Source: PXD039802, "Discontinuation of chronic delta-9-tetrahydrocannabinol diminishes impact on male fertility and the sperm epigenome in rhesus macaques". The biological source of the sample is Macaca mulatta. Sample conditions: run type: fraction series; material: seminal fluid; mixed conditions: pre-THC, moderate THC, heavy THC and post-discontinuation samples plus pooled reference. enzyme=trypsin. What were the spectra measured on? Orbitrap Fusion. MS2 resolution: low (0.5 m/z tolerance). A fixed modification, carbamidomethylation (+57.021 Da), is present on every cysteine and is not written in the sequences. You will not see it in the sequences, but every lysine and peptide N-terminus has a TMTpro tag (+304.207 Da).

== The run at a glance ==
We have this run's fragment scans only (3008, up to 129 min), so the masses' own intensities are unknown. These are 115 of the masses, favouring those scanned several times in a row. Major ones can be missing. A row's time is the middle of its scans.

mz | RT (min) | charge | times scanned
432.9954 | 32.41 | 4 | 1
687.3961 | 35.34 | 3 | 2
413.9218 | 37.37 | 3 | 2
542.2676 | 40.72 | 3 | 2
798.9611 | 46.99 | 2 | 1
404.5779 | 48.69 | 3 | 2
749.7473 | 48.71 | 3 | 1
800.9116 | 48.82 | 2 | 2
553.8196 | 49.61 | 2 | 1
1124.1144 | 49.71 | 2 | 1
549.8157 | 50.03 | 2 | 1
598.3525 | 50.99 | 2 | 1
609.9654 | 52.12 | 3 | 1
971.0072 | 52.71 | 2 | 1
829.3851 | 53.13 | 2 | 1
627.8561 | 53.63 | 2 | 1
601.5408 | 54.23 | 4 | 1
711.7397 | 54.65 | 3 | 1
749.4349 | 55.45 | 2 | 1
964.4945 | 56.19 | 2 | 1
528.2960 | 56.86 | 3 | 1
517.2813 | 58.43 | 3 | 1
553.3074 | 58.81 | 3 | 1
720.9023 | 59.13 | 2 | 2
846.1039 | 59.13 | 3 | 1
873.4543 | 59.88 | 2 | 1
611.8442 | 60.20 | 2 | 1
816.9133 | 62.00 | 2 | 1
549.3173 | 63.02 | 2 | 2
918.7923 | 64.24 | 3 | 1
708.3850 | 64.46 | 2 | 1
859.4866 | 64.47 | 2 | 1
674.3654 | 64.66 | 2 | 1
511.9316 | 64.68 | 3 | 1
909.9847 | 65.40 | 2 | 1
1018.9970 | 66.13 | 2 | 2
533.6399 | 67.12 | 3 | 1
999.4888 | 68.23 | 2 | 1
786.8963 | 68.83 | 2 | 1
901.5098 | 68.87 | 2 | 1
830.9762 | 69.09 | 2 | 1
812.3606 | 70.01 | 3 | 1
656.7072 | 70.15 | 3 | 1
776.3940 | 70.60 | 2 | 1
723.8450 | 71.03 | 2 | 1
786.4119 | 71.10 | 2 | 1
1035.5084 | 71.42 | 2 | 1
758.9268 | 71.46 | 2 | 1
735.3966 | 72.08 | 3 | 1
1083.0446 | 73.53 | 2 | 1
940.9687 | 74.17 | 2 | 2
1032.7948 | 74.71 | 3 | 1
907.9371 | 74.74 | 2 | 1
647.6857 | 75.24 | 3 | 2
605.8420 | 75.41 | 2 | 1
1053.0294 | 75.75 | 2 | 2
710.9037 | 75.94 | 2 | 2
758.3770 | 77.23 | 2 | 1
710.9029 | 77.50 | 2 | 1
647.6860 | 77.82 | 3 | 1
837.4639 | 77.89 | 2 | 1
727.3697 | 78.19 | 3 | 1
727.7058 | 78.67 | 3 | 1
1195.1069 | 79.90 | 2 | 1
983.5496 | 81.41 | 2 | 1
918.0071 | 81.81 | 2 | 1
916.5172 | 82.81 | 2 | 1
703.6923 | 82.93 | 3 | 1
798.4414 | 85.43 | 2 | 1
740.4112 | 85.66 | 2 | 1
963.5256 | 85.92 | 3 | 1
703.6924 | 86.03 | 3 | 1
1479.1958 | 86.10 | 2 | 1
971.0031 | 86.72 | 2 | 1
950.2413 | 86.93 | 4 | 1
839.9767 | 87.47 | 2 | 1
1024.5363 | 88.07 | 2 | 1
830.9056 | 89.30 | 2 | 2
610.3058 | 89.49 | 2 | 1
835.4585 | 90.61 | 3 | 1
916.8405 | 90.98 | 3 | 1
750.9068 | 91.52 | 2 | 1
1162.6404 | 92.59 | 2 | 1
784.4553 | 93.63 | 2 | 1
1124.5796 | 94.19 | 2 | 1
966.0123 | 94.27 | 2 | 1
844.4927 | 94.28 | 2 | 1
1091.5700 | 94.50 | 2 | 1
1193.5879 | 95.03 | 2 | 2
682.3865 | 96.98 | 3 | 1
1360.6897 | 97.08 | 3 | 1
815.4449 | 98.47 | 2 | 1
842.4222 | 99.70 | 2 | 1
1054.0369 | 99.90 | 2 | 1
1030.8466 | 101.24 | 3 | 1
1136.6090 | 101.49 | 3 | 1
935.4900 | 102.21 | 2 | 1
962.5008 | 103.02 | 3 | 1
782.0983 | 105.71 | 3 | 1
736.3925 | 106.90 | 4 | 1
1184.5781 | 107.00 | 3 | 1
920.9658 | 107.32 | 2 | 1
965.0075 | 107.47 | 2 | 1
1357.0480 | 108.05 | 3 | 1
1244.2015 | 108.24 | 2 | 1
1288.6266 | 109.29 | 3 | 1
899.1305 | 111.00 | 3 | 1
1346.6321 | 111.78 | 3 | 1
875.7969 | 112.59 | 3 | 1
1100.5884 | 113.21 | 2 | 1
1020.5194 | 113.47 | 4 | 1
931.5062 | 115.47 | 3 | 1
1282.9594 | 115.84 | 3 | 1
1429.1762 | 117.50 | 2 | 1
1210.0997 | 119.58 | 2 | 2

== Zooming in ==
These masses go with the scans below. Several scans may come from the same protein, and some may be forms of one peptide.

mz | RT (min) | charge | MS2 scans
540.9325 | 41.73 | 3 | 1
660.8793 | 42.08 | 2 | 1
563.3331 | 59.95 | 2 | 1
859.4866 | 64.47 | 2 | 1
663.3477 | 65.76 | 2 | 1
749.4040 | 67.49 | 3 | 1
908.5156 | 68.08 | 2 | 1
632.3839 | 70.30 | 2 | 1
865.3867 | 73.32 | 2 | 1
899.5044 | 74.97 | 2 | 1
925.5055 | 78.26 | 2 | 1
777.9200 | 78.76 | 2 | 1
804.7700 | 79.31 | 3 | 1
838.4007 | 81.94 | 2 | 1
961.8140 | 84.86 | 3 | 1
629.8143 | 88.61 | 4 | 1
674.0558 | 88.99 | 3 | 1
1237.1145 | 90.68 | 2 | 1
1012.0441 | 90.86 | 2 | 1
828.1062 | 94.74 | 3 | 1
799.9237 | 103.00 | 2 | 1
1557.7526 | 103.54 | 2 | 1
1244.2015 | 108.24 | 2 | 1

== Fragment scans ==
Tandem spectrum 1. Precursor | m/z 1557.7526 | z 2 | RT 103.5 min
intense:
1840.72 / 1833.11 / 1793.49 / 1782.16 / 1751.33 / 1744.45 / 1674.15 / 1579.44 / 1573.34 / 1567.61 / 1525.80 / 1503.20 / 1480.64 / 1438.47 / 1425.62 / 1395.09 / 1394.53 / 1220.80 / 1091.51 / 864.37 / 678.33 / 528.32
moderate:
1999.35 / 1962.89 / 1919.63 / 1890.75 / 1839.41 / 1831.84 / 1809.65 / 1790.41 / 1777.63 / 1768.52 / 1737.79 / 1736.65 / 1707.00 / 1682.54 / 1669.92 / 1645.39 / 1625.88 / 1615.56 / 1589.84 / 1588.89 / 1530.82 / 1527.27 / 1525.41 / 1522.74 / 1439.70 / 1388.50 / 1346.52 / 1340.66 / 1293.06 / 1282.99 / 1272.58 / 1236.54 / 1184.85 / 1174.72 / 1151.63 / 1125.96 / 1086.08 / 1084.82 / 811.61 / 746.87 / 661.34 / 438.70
Peak labels: y6-17 at 661.34; y6 at 678.33; y10 at 1151.63; b10 at 1394.53; y14-17 at 1589.84; b13 at 1736.65; b13+i at 1737.79; b14-18 at 1831.84; b15 at 1962.89
Matches:
  GNLGM[+15.9949]NCQQALQTLIQETDPGADYR at M+1 0.55
Protein: Golgi apparatus protein 1 (GLG1, A0A1D5Q1M7), if the peptide is right

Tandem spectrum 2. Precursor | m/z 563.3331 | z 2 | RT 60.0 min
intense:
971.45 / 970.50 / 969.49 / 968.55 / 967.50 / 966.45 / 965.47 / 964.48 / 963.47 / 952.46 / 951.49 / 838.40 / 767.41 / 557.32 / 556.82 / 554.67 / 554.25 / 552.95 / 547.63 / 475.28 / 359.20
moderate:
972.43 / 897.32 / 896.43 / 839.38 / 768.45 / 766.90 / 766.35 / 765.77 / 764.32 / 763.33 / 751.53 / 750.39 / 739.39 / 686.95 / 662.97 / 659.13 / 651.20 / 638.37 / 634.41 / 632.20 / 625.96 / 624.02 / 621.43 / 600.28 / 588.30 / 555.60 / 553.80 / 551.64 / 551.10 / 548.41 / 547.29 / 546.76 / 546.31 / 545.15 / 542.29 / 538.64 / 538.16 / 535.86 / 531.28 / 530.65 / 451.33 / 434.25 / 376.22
Peak labels: y3 at 359.20; b1 at 376.22; b2 at 475.28; parent-18^2 at 554.25; b3 at 638.37; y5 at 651.20; a4 at 739.39; y6 at 750.39; y6+i at 751.53; b4 at 767.41; b4+i at 768.45; b5 at 838.40; b5+i at 839.38; b6 at 951.49; b6+i at 952.46
Matches:
  AVYEALR 0.98
Protein: Glucoside xylosyltransferase 1 (YAF2, A0A5F7ZCK4)

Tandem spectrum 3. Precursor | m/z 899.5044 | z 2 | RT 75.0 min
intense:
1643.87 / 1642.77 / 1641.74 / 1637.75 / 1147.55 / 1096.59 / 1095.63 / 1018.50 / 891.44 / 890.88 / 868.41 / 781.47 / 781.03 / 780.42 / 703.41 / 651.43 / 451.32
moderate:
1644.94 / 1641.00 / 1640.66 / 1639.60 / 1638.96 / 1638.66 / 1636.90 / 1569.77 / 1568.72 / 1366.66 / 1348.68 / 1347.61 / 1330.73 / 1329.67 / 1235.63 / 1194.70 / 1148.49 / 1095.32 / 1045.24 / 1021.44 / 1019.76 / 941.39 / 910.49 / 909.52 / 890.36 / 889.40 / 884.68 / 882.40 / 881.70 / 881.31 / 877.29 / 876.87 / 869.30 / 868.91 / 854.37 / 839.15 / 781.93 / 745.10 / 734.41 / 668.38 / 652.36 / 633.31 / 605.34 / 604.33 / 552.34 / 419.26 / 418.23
Peak labels: b1 at 419.26; y1 at 451.32; b3 at 604.33; b3+i at 605.34; y3 at 651.43; y3+i at 652.36; b4 at 703.41; y4 at 780.42; b5 at 889.40; parent-18^2 at 890.88; parent-17^2 at 891.44; y5 at 909.52; b6 at 1018.50; y6 at 1095.63; b7 at 1147.55; b7+i at 1148.49; y7 at 1194.70; b9-18 at 1329.67; b9-18+i at 1330.73; b9 at 1347.61; b9+i at 1348.68
Matches:
  NGQVWEESLK 0.99
Protein: Lactoperoxidase (EGK_08576, G7NHR9)

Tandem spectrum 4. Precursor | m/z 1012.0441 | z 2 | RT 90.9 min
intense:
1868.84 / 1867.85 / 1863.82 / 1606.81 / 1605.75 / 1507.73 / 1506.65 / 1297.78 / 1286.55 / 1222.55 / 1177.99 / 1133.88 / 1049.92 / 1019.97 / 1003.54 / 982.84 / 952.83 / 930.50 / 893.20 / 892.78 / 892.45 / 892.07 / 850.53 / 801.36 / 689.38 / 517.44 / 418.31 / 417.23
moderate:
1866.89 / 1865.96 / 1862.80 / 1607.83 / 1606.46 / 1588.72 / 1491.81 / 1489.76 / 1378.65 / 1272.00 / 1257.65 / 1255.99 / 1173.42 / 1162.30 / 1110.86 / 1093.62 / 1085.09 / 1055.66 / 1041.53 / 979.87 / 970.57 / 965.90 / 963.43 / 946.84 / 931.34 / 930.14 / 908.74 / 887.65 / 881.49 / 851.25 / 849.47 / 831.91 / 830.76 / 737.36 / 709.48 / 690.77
Peak labels: y3 at 417.23; b1 at 418.31; b2 at 517.44; a4 at 709.48; b4 at 737.36; y7 at 801.36; b5 at 850.53; y8 at 930.50; y8+i at 931.34; b7 at 1093.62; y10 at 1173.42; b8 at 1222.55; y11 at 1286.55; b10 at 1378.65; b11 at 1491.81; y13 at 1506.65; y13+i at 1507.73; y14-17 or b12-18 at 1588.72; y14 at 1605.75
Matches:
  IVGYLNEEGVLDQNR 0.99
Protein: Lactoperoxidase (EGK_08576, G7NHR9)

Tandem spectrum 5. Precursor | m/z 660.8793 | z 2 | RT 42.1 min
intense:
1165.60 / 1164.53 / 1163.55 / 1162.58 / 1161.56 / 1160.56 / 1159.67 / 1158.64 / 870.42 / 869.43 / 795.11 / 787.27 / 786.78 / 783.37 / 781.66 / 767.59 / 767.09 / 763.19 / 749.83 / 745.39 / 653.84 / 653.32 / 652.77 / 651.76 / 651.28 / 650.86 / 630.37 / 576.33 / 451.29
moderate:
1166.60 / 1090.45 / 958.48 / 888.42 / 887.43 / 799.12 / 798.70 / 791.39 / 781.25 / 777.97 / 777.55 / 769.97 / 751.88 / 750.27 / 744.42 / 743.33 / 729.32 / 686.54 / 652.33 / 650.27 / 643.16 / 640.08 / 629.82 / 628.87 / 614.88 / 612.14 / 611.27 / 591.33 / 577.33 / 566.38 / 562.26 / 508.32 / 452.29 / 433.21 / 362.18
Peak labels: b1 at 362.18; b2 at 433.21; y1 at 451.29; y1+i at 452.29; y2 at 566.38; b4 at 591.33; parent-18^2 at 651.76; y3 at 729.32; b6 at 869.43; b6+i at 870.42; y5 at 887.43; y6 at 958.48
Matches:
  GAGTYDK at M+1 0.95
Protein: Tubulin polymerization promoting protein family member 2 (TPPP2, F7GL65)

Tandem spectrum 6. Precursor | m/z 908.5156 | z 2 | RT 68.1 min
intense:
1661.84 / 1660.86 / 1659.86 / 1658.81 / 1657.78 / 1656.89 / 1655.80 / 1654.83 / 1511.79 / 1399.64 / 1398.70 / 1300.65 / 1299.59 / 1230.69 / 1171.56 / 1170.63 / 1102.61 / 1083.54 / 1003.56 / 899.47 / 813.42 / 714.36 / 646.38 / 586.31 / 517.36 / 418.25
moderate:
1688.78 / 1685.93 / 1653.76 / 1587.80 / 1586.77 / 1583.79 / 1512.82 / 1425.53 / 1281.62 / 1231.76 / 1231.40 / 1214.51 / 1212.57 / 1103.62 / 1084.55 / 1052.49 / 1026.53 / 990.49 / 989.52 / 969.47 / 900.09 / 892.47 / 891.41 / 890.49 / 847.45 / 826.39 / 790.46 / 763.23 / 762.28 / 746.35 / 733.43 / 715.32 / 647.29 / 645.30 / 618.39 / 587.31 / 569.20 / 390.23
Peak labels: y6-17 at 569.20; y6 at 586.31; y6+i at 587.31; y7 at 714.36; y7+i at 715.32; y8 at 813.42; b7 at 890.49; b7+i at 891.41; parent-18^2 at 899.47; b8 at 1003.56; b9 at 1102.61; b9+i at 1103.62; b10-18 at 1212.57; b10 at 1230.69; b14-17 at 1511.79; b14-17+i at 1512.82
Matches:
  VVESGGGLVQPGGSLR 0.80
  IVSQKQM[+15.9949]SDR 0.10

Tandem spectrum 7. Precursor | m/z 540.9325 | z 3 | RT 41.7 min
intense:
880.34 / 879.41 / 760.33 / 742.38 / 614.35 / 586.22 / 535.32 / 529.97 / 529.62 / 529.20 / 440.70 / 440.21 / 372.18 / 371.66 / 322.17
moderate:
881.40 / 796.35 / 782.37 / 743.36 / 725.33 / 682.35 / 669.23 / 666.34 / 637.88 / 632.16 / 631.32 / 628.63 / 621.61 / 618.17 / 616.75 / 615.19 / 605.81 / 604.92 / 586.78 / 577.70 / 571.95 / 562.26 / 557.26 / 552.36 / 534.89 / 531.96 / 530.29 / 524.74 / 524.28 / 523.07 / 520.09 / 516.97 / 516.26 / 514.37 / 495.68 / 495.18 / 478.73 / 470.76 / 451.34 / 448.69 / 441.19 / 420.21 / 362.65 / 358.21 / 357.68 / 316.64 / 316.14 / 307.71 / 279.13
Peak labels: b2^2 at 279.13; b3^2 at 307.71; b4^2 at 371.66; b1 or b5^2 at 420.21; y7^2 at 440.21; b6^2 at 448.69; parent-18^3 at 535.32; b2 at 557.26; y4 at 562.26; b3 at 614.35; b3+i at 615.19; y5 at 725.33; b4 at 742.38; b4+i at 743.36; y6 at 782.37; y7 at 879.41; y7+i at 880.34
Matches:
  DHGQPGYNSWR 0.99
Protein: Lactoperoxidase (EGK_08576, G7NHR9)

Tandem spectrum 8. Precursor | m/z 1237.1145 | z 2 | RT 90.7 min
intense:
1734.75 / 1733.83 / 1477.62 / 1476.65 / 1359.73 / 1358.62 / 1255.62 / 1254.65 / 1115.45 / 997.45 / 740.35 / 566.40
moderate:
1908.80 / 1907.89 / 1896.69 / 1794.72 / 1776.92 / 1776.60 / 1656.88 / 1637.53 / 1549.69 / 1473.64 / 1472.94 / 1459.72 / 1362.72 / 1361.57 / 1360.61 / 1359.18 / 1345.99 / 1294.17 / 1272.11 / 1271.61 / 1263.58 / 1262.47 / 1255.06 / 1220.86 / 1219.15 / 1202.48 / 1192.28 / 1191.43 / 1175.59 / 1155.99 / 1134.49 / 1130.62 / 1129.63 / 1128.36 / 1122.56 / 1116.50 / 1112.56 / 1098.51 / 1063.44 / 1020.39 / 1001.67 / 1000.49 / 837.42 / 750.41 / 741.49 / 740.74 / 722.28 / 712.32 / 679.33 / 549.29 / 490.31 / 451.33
Peak labels: y1 at 451.33; b2 at 490.31; y2 at 566.40; y3 at 679.33; a4 at 712.32; b4-18 at 722.28; b4 at 740.35; y4 at 750.41; b5 or y5 at 837.42; y6 at 997.45; b6 at 1000.49; b7-17 at 1098.51; y7 at 1112.56; b7 at 1115.45; b7+i at 1116.50; b8 at 1262.47; y9 at 1358.62; b9 at 1361.57; b9+i at 1362.72; b10-17 at 1459.72; y10 at 1473.64; b10 at 1476.65; b10+i at 1477.62; y12 at 1733.83; y12+i at 1734.75; b13 at 1794.72; b14 at 1907.89; b14+i at 1908.80
Matches:
  ANSYPYDFVDCSAIDK 0.99
Protein: Lactoperoxidase (EGK_08576, G7NHR9)

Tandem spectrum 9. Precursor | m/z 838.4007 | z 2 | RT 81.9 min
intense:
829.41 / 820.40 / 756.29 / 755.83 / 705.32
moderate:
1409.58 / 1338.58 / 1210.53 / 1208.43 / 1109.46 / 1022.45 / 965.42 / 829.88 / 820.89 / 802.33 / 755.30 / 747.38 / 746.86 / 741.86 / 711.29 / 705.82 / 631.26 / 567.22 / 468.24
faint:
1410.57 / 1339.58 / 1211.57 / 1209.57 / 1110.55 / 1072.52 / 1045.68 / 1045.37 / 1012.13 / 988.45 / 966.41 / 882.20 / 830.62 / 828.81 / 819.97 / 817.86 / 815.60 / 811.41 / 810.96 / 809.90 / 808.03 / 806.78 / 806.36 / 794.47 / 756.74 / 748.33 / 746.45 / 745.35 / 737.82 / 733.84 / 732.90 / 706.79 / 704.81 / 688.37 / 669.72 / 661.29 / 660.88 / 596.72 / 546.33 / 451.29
Peak labels: b1 at 468.24; y5 at 567.22; b2 at 631.26; b3 at 688.37; y7 at 711.29; b4 at 745.35; b5 at 802.33; parent-18^2 at 829.41; b6 at 965.42; b6+i at 966.41; y10 at 988.45; b7 at 1022.45; y11 at 1045.37; b8 at 1109.46; b8+i at 1110.55; y12 at 1208.43; y12+i at 1209.57; b9 at 1210.53; b9+i at 1211.57; b10 at 1338.58; b10+i at 1339.58; b11 at 1409.58; b11+i at 1410.57
Matches:
  YYGGGYGSTQATF 0.99
Protein: Complement C3 (C3, H9EXI6)

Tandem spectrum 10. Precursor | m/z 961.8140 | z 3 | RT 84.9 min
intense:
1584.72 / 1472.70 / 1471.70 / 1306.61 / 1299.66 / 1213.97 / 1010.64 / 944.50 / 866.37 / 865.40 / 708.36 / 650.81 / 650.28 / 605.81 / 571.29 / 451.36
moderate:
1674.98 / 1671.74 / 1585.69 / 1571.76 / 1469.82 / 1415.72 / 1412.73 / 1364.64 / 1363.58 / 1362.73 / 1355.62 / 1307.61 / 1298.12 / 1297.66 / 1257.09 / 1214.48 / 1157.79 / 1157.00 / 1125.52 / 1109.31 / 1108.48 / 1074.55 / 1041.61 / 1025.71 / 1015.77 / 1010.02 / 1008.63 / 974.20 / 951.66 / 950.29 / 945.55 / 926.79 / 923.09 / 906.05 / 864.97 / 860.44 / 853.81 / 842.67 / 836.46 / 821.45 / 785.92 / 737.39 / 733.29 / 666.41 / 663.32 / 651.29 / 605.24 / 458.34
Peak labels: y4 at 458.34; y5 at 571.29; y11^2 at 650.28; b3 at 666.41; y6 at 708.36; b4 at 737.39; y14^2 at 785.92; y7 at 821.45; y15^2 or b13^2 at 836.46; b5 at 865.40; b5+i at 866.37; b6-18 at 944.50; b6-18+i at 945.55; y18^2 at 1010.02; b7-17 at 1108.48; b7 at 1125.52; b18^2 at 1157.00; b20^2 at 1257.09; b21-18^2 at 1297.66; y11 at 1299.66; b21^2 at 1306.61; b22^2 at 1355.62; b10 at 1412.73; b11 at 1469.82; y13 at 1471.70; y13+i at 1472.70; b12 at 1584.72; b12+i at 1585.69; b13 or y15 at 1671.74
Matches:
  TMEAQPYSTVGN[+0.9840]SNNYLHLSVPR 0.95
Protein: Complement C3 (C3, H9EXI6)

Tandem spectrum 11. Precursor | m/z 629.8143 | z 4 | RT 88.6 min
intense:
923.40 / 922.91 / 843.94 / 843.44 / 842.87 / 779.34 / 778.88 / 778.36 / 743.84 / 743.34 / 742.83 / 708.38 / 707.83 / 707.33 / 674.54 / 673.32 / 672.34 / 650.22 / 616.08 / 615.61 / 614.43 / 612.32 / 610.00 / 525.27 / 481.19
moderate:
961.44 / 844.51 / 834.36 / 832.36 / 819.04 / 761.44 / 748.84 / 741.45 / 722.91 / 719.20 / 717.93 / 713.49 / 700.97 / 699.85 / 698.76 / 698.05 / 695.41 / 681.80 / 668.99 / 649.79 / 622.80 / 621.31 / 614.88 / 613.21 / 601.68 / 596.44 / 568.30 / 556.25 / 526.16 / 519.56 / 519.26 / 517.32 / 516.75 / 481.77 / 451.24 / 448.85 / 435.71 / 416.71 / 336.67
Peak labels: b2 at 525.27; b2+i at 526.16; y15^3 at 615.61; y10^2 at 649.79; b3 at 672.34; b3+i at 673.32; y11^2 at 707.83; y12^2 at 743.34; y13^2 at 778.36; b4 at 832.36; y14^2 at 842.87; y15^2 at 922.91; b5 at 961.44
Matches:
  YGFCEAADQFHVLDEVRR 0.90
Protein: Complement component C8 gamma chain (C8G, F7GRA6)

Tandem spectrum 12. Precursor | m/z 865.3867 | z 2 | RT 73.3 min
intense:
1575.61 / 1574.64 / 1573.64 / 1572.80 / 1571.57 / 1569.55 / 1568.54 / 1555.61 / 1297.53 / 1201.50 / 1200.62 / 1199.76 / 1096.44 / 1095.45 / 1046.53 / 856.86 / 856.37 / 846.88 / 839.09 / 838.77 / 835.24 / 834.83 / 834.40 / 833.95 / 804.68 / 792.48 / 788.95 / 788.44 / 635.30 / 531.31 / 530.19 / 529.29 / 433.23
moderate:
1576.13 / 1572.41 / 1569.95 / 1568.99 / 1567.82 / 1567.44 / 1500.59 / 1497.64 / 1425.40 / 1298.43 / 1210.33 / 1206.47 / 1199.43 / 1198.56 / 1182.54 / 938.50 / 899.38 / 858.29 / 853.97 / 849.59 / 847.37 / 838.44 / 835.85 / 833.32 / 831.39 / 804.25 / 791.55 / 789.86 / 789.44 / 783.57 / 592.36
Peak labels: b1 at 433.23; b3 at 635.30; y6 at 831.39; parent-18^2 at 856.37; b5 at 899.38; b6 at 1046.53; y8 at 1095.45; y8+i at 1096.44; b7 at 1206.47; y9 at 1210.33; y10 at 1297.53; y10+i at 1298.43; b10 at 1555.61
Matches:
  QSDTYFCMSMR 0.99
Protein: Peptidyl-glycine alpha-amidating monooxygenase isoform a preproprotein (PAM, I0FS58)

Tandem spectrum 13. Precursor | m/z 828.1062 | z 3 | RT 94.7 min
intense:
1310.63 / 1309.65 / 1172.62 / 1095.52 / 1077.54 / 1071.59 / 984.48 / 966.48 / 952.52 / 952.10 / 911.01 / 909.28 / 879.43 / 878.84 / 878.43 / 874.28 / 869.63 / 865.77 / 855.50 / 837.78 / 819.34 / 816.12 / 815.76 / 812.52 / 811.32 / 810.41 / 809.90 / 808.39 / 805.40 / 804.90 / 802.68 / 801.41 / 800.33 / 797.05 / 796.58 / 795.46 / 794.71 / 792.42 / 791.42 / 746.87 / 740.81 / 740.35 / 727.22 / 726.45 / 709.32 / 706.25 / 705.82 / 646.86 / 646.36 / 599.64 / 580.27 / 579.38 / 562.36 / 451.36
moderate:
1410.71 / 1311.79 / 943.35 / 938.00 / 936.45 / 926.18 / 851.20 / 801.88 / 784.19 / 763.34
Peak labels: no assignments
Matches: no confident match

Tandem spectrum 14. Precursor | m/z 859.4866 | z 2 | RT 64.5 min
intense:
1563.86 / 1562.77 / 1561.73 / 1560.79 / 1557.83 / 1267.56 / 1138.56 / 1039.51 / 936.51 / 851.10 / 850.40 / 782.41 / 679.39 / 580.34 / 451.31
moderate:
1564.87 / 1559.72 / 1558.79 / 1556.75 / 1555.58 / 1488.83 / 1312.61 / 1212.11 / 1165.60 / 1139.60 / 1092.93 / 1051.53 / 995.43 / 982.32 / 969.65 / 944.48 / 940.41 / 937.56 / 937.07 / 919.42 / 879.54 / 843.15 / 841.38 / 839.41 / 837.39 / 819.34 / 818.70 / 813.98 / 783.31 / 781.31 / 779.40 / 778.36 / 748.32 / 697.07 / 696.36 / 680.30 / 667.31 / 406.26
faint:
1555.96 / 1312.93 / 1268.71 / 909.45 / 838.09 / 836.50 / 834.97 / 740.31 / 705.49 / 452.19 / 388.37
Peak labels: b1 at 406.26; y1 at 451.31; y1+i at 452.19; y2 at 580.34; b3 at 667.31; y3 at 679.39; y3+i at 680.30; y4 at 778.36; y4+i at 779.40; b4 at 782.41; b4+i at 783.31; b5 at 839.41; parent-18^2 at 850.40; y5 at 879.54; y6-17 at 919.42; y6 at 936.51; b6 at 940.41; b7 at 1039.51; y7 at 1051.53; b8 at 1138.56; b8+i at 1139.60; y8 at 1165.60; b9 at 1267.56; b9+i at 1268.71; y9 at 1312.61
Matches:
  TFNDGTVVEK 0.99
Protein: Carboxypeptidase (CPVL, F6WTX1)

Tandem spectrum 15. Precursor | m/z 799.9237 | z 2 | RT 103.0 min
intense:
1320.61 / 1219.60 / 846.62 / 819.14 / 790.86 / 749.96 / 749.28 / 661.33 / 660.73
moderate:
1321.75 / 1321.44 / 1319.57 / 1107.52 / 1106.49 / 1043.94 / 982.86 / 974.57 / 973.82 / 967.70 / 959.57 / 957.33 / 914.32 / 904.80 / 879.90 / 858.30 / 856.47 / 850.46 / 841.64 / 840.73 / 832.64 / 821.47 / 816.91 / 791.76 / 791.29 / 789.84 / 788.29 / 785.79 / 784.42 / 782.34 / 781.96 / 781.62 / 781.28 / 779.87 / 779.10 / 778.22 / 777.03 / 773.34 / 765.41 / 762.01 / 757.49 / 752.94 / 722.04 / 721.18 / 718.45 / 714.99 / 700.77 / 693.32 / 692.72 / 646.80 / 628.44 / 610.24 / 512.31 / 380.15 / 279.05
Peak labels: y2 at 279.05; y3 at 380.15; b5 at 749.28; parent-18^2 at 790.86; y7 at 850.46; b7 at 959.57; b8 at 1106.49; b8+i at 1107.52; b9 at 1219.60; b10 at 1320.61; b10+i at 1321.44
Matches:
  GDSGQPLFLTPY 0.99
Protein: Carboxypeptidase (CPVL, F6WTX1)

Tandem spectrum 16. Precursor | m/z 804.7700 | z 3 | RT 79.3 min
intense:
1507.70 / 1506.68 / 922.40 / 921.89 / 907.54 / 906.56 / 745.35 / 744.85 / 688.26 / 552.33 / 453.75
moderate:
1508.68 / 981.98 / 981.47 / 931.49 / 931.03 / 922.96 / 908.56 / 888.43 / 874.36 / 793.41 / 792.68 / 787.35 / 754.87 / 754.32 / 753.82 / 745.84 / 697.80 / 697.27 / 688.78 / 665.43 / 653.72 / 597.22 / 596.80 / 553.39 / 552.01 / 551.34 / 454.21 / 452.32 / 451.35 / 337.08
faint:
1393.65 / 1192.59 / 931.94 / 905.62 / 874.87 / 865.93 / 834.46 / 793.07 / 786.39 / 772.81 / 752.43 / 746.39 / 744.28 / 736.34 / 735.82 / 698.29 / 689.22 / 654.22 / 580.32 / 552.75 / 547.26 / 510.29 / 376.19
Peak labels: y1 at 451.35; y1+i at 452.32; y6^2 at 453.75; y7^2 at 510.29; b2 at 547.26; y2 at 552.33; b7^2 at 596.80; b8^2 at 653.72; y3 at 665.43; b9-18^2 at 688.26; b9^2 at 697.27; b10-18^2 at 744.85; y4 at 752.43; b10^2 at 753.82; b11-18^2 at 793.41; b13^2 at 874.36; y6-18 at 888.43; y6 at 906.56; y6+i at 907.54; b14-18^2 at 921.89; b14^2 at 931.03; b15^2 at 981.98; b7 at 1192.59; b9 at 1393.65; b10 at 1506.68; b10+i at 1507.70
Matches:
  EICEEQVNSLPGSITK 0.99
Protein: Complement C3 (C3, H9EXI6)

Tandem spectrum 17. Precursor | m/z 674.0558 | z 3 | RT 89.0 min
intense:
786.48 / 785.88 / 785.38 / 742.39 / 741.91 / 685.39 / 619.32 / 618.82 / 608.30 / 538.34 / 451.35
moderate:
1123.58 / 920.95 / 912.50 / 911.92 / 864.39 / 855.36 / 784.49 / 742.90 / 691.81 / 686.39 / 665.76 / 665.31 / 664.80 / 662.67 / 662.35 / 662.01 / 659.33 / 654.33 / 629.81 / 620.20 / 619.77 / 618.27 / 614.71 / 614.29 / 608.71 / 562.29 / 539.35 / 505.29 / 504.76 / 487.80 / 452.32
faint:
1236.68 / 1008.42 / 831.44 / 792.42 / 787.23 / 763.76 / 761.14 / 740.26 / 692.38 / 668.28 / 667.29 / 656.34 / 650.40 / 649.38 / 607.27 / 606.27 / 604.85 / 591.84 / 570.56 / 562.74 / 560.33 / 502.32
Peak labels: y1 at 451.35; y1+i at 452.32; b7^2 at 504.76; b2 at 505.29; y2 at 538.34; y2+i at 539.35; b8^2 at 562.29; y8^2 at 614.29; b9^2 at 618.82; b10-18^2 at 659.33; y9^2 at 664.80; a4 at 665.31; y3 at 685.39; y3+i at 686.39; b11^2 at 741.91; y4 at 784.49; b12^2 at 785.38; b8 at 1123.58; b9 at 1236.68
Matches:
  TVTSTDVDIVFSK 0.99
Protein: Tubulin polymerization promoting protein family member 2 (TPPP2, F7GL65)

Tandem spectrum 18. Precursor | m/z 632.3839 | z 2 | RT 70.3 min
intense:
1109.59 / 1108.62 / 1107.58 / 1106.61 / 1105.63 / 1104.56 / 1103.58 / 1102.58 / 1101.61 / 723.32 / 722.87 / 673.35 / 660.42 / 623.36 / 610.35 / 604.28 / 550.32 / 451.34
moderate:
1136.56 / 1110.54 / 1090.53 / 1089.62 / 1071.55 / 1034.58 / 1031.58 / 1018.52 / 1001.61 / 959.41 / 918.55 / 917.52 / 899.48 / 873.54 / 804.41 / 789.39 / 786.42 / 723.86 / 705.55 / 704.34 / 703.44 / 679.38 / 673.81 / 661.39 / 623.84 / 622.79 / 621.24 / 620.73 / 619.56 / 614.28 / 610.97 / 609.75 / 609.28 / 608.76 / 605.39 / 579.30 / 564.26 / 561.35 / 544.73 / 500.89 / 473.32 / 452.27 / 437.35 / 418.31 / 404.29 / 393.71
Peak labels: y5 at 561.35; b3 at 604.28; b3+i at 605.39; parent-18^2 at 623.36; y6 at 660.42; y6+i at 661.39; b4 at 703.44; b4+i at 704.34; b5-18 at 786.42; y7 at 789.39; b5 at 804.41; b6-18 at 899.48; b6 at 917.52; b6+i at 918.55; b7 at 1018.52; b8-18 at 1071.55; b8 at 1089.62; b8+i at 1090.53
Matches:
  GLEVTITAR 0.99
Protein: Complement C3 (C3, H9EXI6)

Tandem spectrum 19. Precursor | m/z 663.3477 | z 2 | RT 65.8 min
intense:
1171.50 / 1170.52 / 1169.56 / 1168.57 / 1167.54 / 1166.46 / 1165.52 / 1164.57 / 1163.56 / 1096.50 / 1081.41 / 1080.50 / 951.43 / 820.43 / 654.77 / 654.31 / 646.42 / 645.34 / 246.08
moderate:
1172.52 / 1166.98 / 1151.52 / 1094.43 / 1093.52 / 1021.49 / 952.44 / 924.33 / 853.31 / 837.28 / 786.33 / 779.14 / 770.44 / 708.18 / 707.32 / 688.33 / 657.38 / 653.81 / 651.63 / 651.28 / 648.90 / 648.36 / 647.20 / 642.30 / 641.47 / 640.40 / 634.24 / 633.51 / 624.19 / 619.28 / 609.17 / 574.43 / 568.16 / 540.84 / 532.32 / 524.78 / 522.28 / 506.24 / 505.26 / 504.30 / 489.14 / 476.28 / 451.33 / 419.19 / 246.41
Peak labels: y2 at 246.08; y7^2 at 419.19; y4-17 or b2 at 489.14; y5 at 619.28; parent-18^2 at 654.31; b4 at 707.32; b4+i at 708.18; b5 at 820.43; y7 at 837.28; y8 at 924.33; b6 at 951.43; b6+i at 952.44; b7 at 1080.50; b7+i at 1081.41; b8 at 1151.52
Matches:
  PSSMLMEAR 0.99
Protein: Acrosin (ACR, F7G426)

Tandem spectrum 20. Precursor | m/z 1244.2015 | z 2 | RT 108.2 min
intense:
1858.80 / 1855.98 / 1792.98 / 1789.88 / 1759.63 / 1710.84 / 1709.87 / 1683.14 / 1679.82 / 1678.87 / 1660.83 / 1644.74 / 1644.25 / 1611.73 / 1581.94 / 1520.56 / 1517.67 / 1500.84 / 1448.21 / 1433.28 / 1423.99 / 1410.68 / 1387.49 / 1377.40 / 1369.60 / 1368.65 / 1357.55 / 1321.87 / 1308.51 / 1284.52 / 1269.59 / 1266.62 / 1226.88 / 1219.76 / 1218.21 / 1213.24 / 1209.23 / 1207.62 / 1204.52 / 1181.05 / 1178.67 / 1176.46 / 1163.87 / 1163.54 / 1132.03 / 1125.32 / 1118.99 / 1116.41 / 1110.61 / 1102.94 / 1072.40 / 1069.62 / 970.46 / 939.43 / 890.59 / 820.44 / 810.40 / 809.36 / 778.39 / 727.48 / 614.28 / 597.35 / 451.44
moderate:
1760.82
Peak labels: y1 at 451.44; b2 at 597.35; y4 at 778.39; b4 at 809.36; b8 at 1269.59; b9 at 1368.65; y11 at 1581.94; y12 at 1678.87; y12+i at 1679.82; b12 at 1709.87; b12+i at 1710.84
Matches:
  EYVLPSFEVIVEPTEK 0.90
Protein: Complement C3 (C3, H9EXI6)

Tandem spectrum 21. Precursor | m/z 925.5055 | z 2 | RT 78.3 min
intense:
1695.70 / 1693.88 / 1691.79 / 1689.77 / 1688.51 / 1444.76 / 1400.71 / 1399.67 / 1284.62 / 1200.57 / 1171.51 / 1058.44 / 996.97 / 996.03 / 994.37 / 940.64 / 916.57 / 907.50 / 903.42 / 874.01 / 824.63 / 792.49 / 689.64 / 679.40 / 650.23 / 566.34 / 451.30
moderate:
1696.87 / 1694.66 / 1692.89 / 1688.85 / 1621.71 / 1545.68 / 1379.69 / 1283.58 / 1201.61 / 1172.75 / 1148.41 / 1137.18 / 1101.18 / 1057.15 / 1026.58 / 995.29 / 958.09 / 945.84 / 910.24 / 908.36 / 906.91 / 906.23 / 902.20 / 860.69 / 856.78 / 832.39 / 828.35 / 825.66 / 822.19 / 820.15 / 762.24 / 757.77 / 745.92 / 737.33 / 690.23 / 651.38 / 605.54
Peak labels: y1 at 451.30; y2 at 566.34; b3 at 650.23; b3+i at 651.38; y3 at 679.40; b4 at 737.33; y4 at 792.49; parent-18^2 at 916.57; y6 at 1026.58; b7 at 1058.44; b8 at 1171.51; y8 at 1200.57; y8+i at 1201.61; b9 at 1284.62; b10 at 1399.67; b10+i at 1400.71; y10 at 1444.76
Matches:
  TEDSSSFLIDK 0.99
Protein: Alpha-1-antitrypsin (SERPINA7, F7DIN9)

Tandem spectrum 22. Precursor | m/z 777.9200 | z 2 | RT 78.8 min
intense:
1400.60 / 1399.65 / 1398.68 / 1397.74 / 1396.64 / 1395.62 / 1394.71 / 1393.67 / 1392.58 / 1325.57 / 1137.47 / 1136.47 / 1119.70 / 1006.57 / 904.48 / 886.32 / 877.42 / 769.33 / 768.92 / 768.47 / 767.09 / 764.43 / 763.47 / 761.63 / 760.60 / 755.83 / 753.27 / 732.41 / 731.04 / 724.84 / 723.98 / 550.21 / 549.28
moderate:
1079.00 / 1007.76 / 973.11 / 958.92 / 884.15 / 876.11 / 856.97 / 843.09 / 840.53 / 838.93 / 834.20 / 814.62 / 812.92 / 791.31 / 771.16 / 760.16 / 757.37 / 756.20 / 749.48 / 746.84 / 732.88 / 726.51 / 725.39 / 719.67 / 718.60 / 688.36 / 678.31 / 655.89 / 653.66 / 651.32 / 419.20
Peak labels: b1 or y3-17 at 419.20; y4 at 549.28; y4+i at 550.21; b3 at 651.32; y5 at 678.31; b4 at 764.43; parent-18^2 at 769.33; y6 at 791.31; b5 at 877.42; y7 at 904.48; b6 at 1006.57; b6+i at 1007.76; b7 at 1119.70; y9 at 1136.47
Matches:
  NTMILEICTR 0.99
Protein: Complement C3 (C3, H9EXI6)

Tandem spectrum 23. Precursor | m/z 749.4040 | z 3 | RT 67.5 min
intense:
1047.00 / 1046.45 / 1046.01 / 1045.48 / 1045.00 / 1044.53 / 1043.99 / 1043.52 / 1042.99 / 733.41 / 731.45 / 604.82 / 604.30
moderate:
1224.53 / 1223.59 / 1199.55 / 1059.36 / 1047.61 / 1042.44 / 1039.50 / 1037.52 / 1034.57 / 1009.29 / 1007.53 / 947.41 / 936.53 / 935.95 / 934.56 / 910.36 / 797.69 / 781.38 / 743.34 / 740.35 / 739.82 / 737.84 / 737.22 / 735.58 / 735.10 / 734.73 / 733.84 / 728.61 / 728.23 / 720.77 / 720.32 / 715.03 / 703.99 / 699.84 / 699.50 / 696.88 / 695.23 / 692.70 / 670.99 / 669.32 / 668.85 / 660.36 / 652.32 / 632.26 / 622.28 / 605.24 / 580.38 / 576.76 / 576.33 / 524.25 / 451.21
Peak labels: y1 at 451.21; y6^2 at 524.25; y7^2 at 604.30; b3 at 652.32; y8^2 at 668.85; y3 at 720.32; y9^2 at 733.41; b4 at 781.38; b5 at 910.36; y12^2 at 935.95; b6 at 1039.50; b7 at 1199.55
Matches:
  AYLEEECPETLRK 0.90
Protein: Zinc-alpha-2-glycoprotein (AZGP1, F6YWS9)

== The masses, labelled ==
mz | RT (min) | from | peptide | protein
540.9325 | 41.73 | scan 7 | DHGQPGYNSWR | Lactoperoxidase (G7NHR9)
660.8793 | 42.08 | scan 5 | GAGTYDK at M+1 | TPPP2
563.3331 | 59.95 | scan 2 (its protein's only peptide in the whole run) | AVYEALR | YAF2 (rests on one peptide)
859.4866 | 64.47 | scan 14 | TFNDGTVVEK | CPVL
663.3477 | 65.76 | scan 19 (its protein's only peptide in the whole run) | PSSMLMEAR | ACR (rests on one peptide)
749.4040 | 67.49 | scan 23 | AYLEEECPETLRK | AZGP1
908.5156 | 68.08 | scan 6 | VVESGGGLVQPGGSLR (uncertain) | -
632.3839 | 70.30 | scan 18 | GLEVTITAR | Complement C3 (H9EXI6)
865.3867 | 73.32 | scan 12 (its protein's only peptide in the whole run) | QSDTYFCMSMR | PAM (rests on one peptide)
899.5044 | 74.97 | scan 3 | NGQVWEESLK | Lactoperoxidase (G7NHR9)
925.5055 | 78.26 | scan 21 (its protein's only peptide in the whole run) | TEDSSSFLIDK | SERPINA7 (rests on one peptide)
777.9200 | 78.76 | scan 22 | NTMILEICTR | Complement C3 (H9EXI6)
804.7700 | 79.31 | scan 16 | EICEEQVNSLPGSITK | Complement C3 (H9EXI6)
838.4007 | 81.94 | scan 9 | YYGGGYGSTQATF | Complement C3 (H9EXI6)
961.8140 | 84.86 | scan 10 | TMEAQPYSTVGN[+0.9840]SNNYLHLSVPR | Complement C3 (H9EXI6)
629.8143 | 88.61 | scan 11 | YGFCEAADQFHVLDEVRR | C8G
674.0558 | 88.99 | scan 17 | TVTSTDVDIVFSK | TPPP2
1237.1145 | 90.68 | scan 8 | ANSYPYDFVDCSAIDK | Lactoperoxidase (G7NHR9)
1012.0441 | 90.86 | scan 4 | IVGYLNEEGVLDQNR | Lactoperoxidase (G7NHR9)
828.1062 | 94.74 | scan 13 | unknown | -
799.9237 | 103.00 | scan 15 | GDSGQPLFLTPY | CPVL
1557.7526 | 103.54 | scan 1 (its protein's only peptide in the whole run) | GNLGM[+15.9949]NCQQALQTLIQETDPGADYR at M+1 (uncertain) | GLG1, if the peptide is right (rests on one peptide)
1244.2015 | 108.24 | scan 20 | EYVLPSFEVIVEPTEK | Complement C3 (H9EXI6)

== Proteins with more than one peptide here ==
- Scans 3, 4, 7 and 8: 4 peptides of Lactoperoxidase (EGK_08576, G7NHR9). These scans cover residues 87-96, 199-213, 560-570 and 689-704 of its 715 residues.
- Scans 5 and 17: 2 peptides of Tubulin polymerization promoting protein family member 2 (TPPP2, F7GL65). These scans cover residues 44-56 and 161-167 of its 170 residues.
- Scans 9, 10, 16, 18, 20 and 22: 6 peptides of Complement C3 (C3, H9EXI6). These scans cover residues 226-241, 250-258, 440-462, 1156-1171, 1261-1273 and 1382-1391 of its 1663 residues.
- Scans 14 and 15: 2 peptides of Carboxypeptidase (CPVL, F6WTX1). These scans cover residues 37-48 and 348-357 of its 490 residues.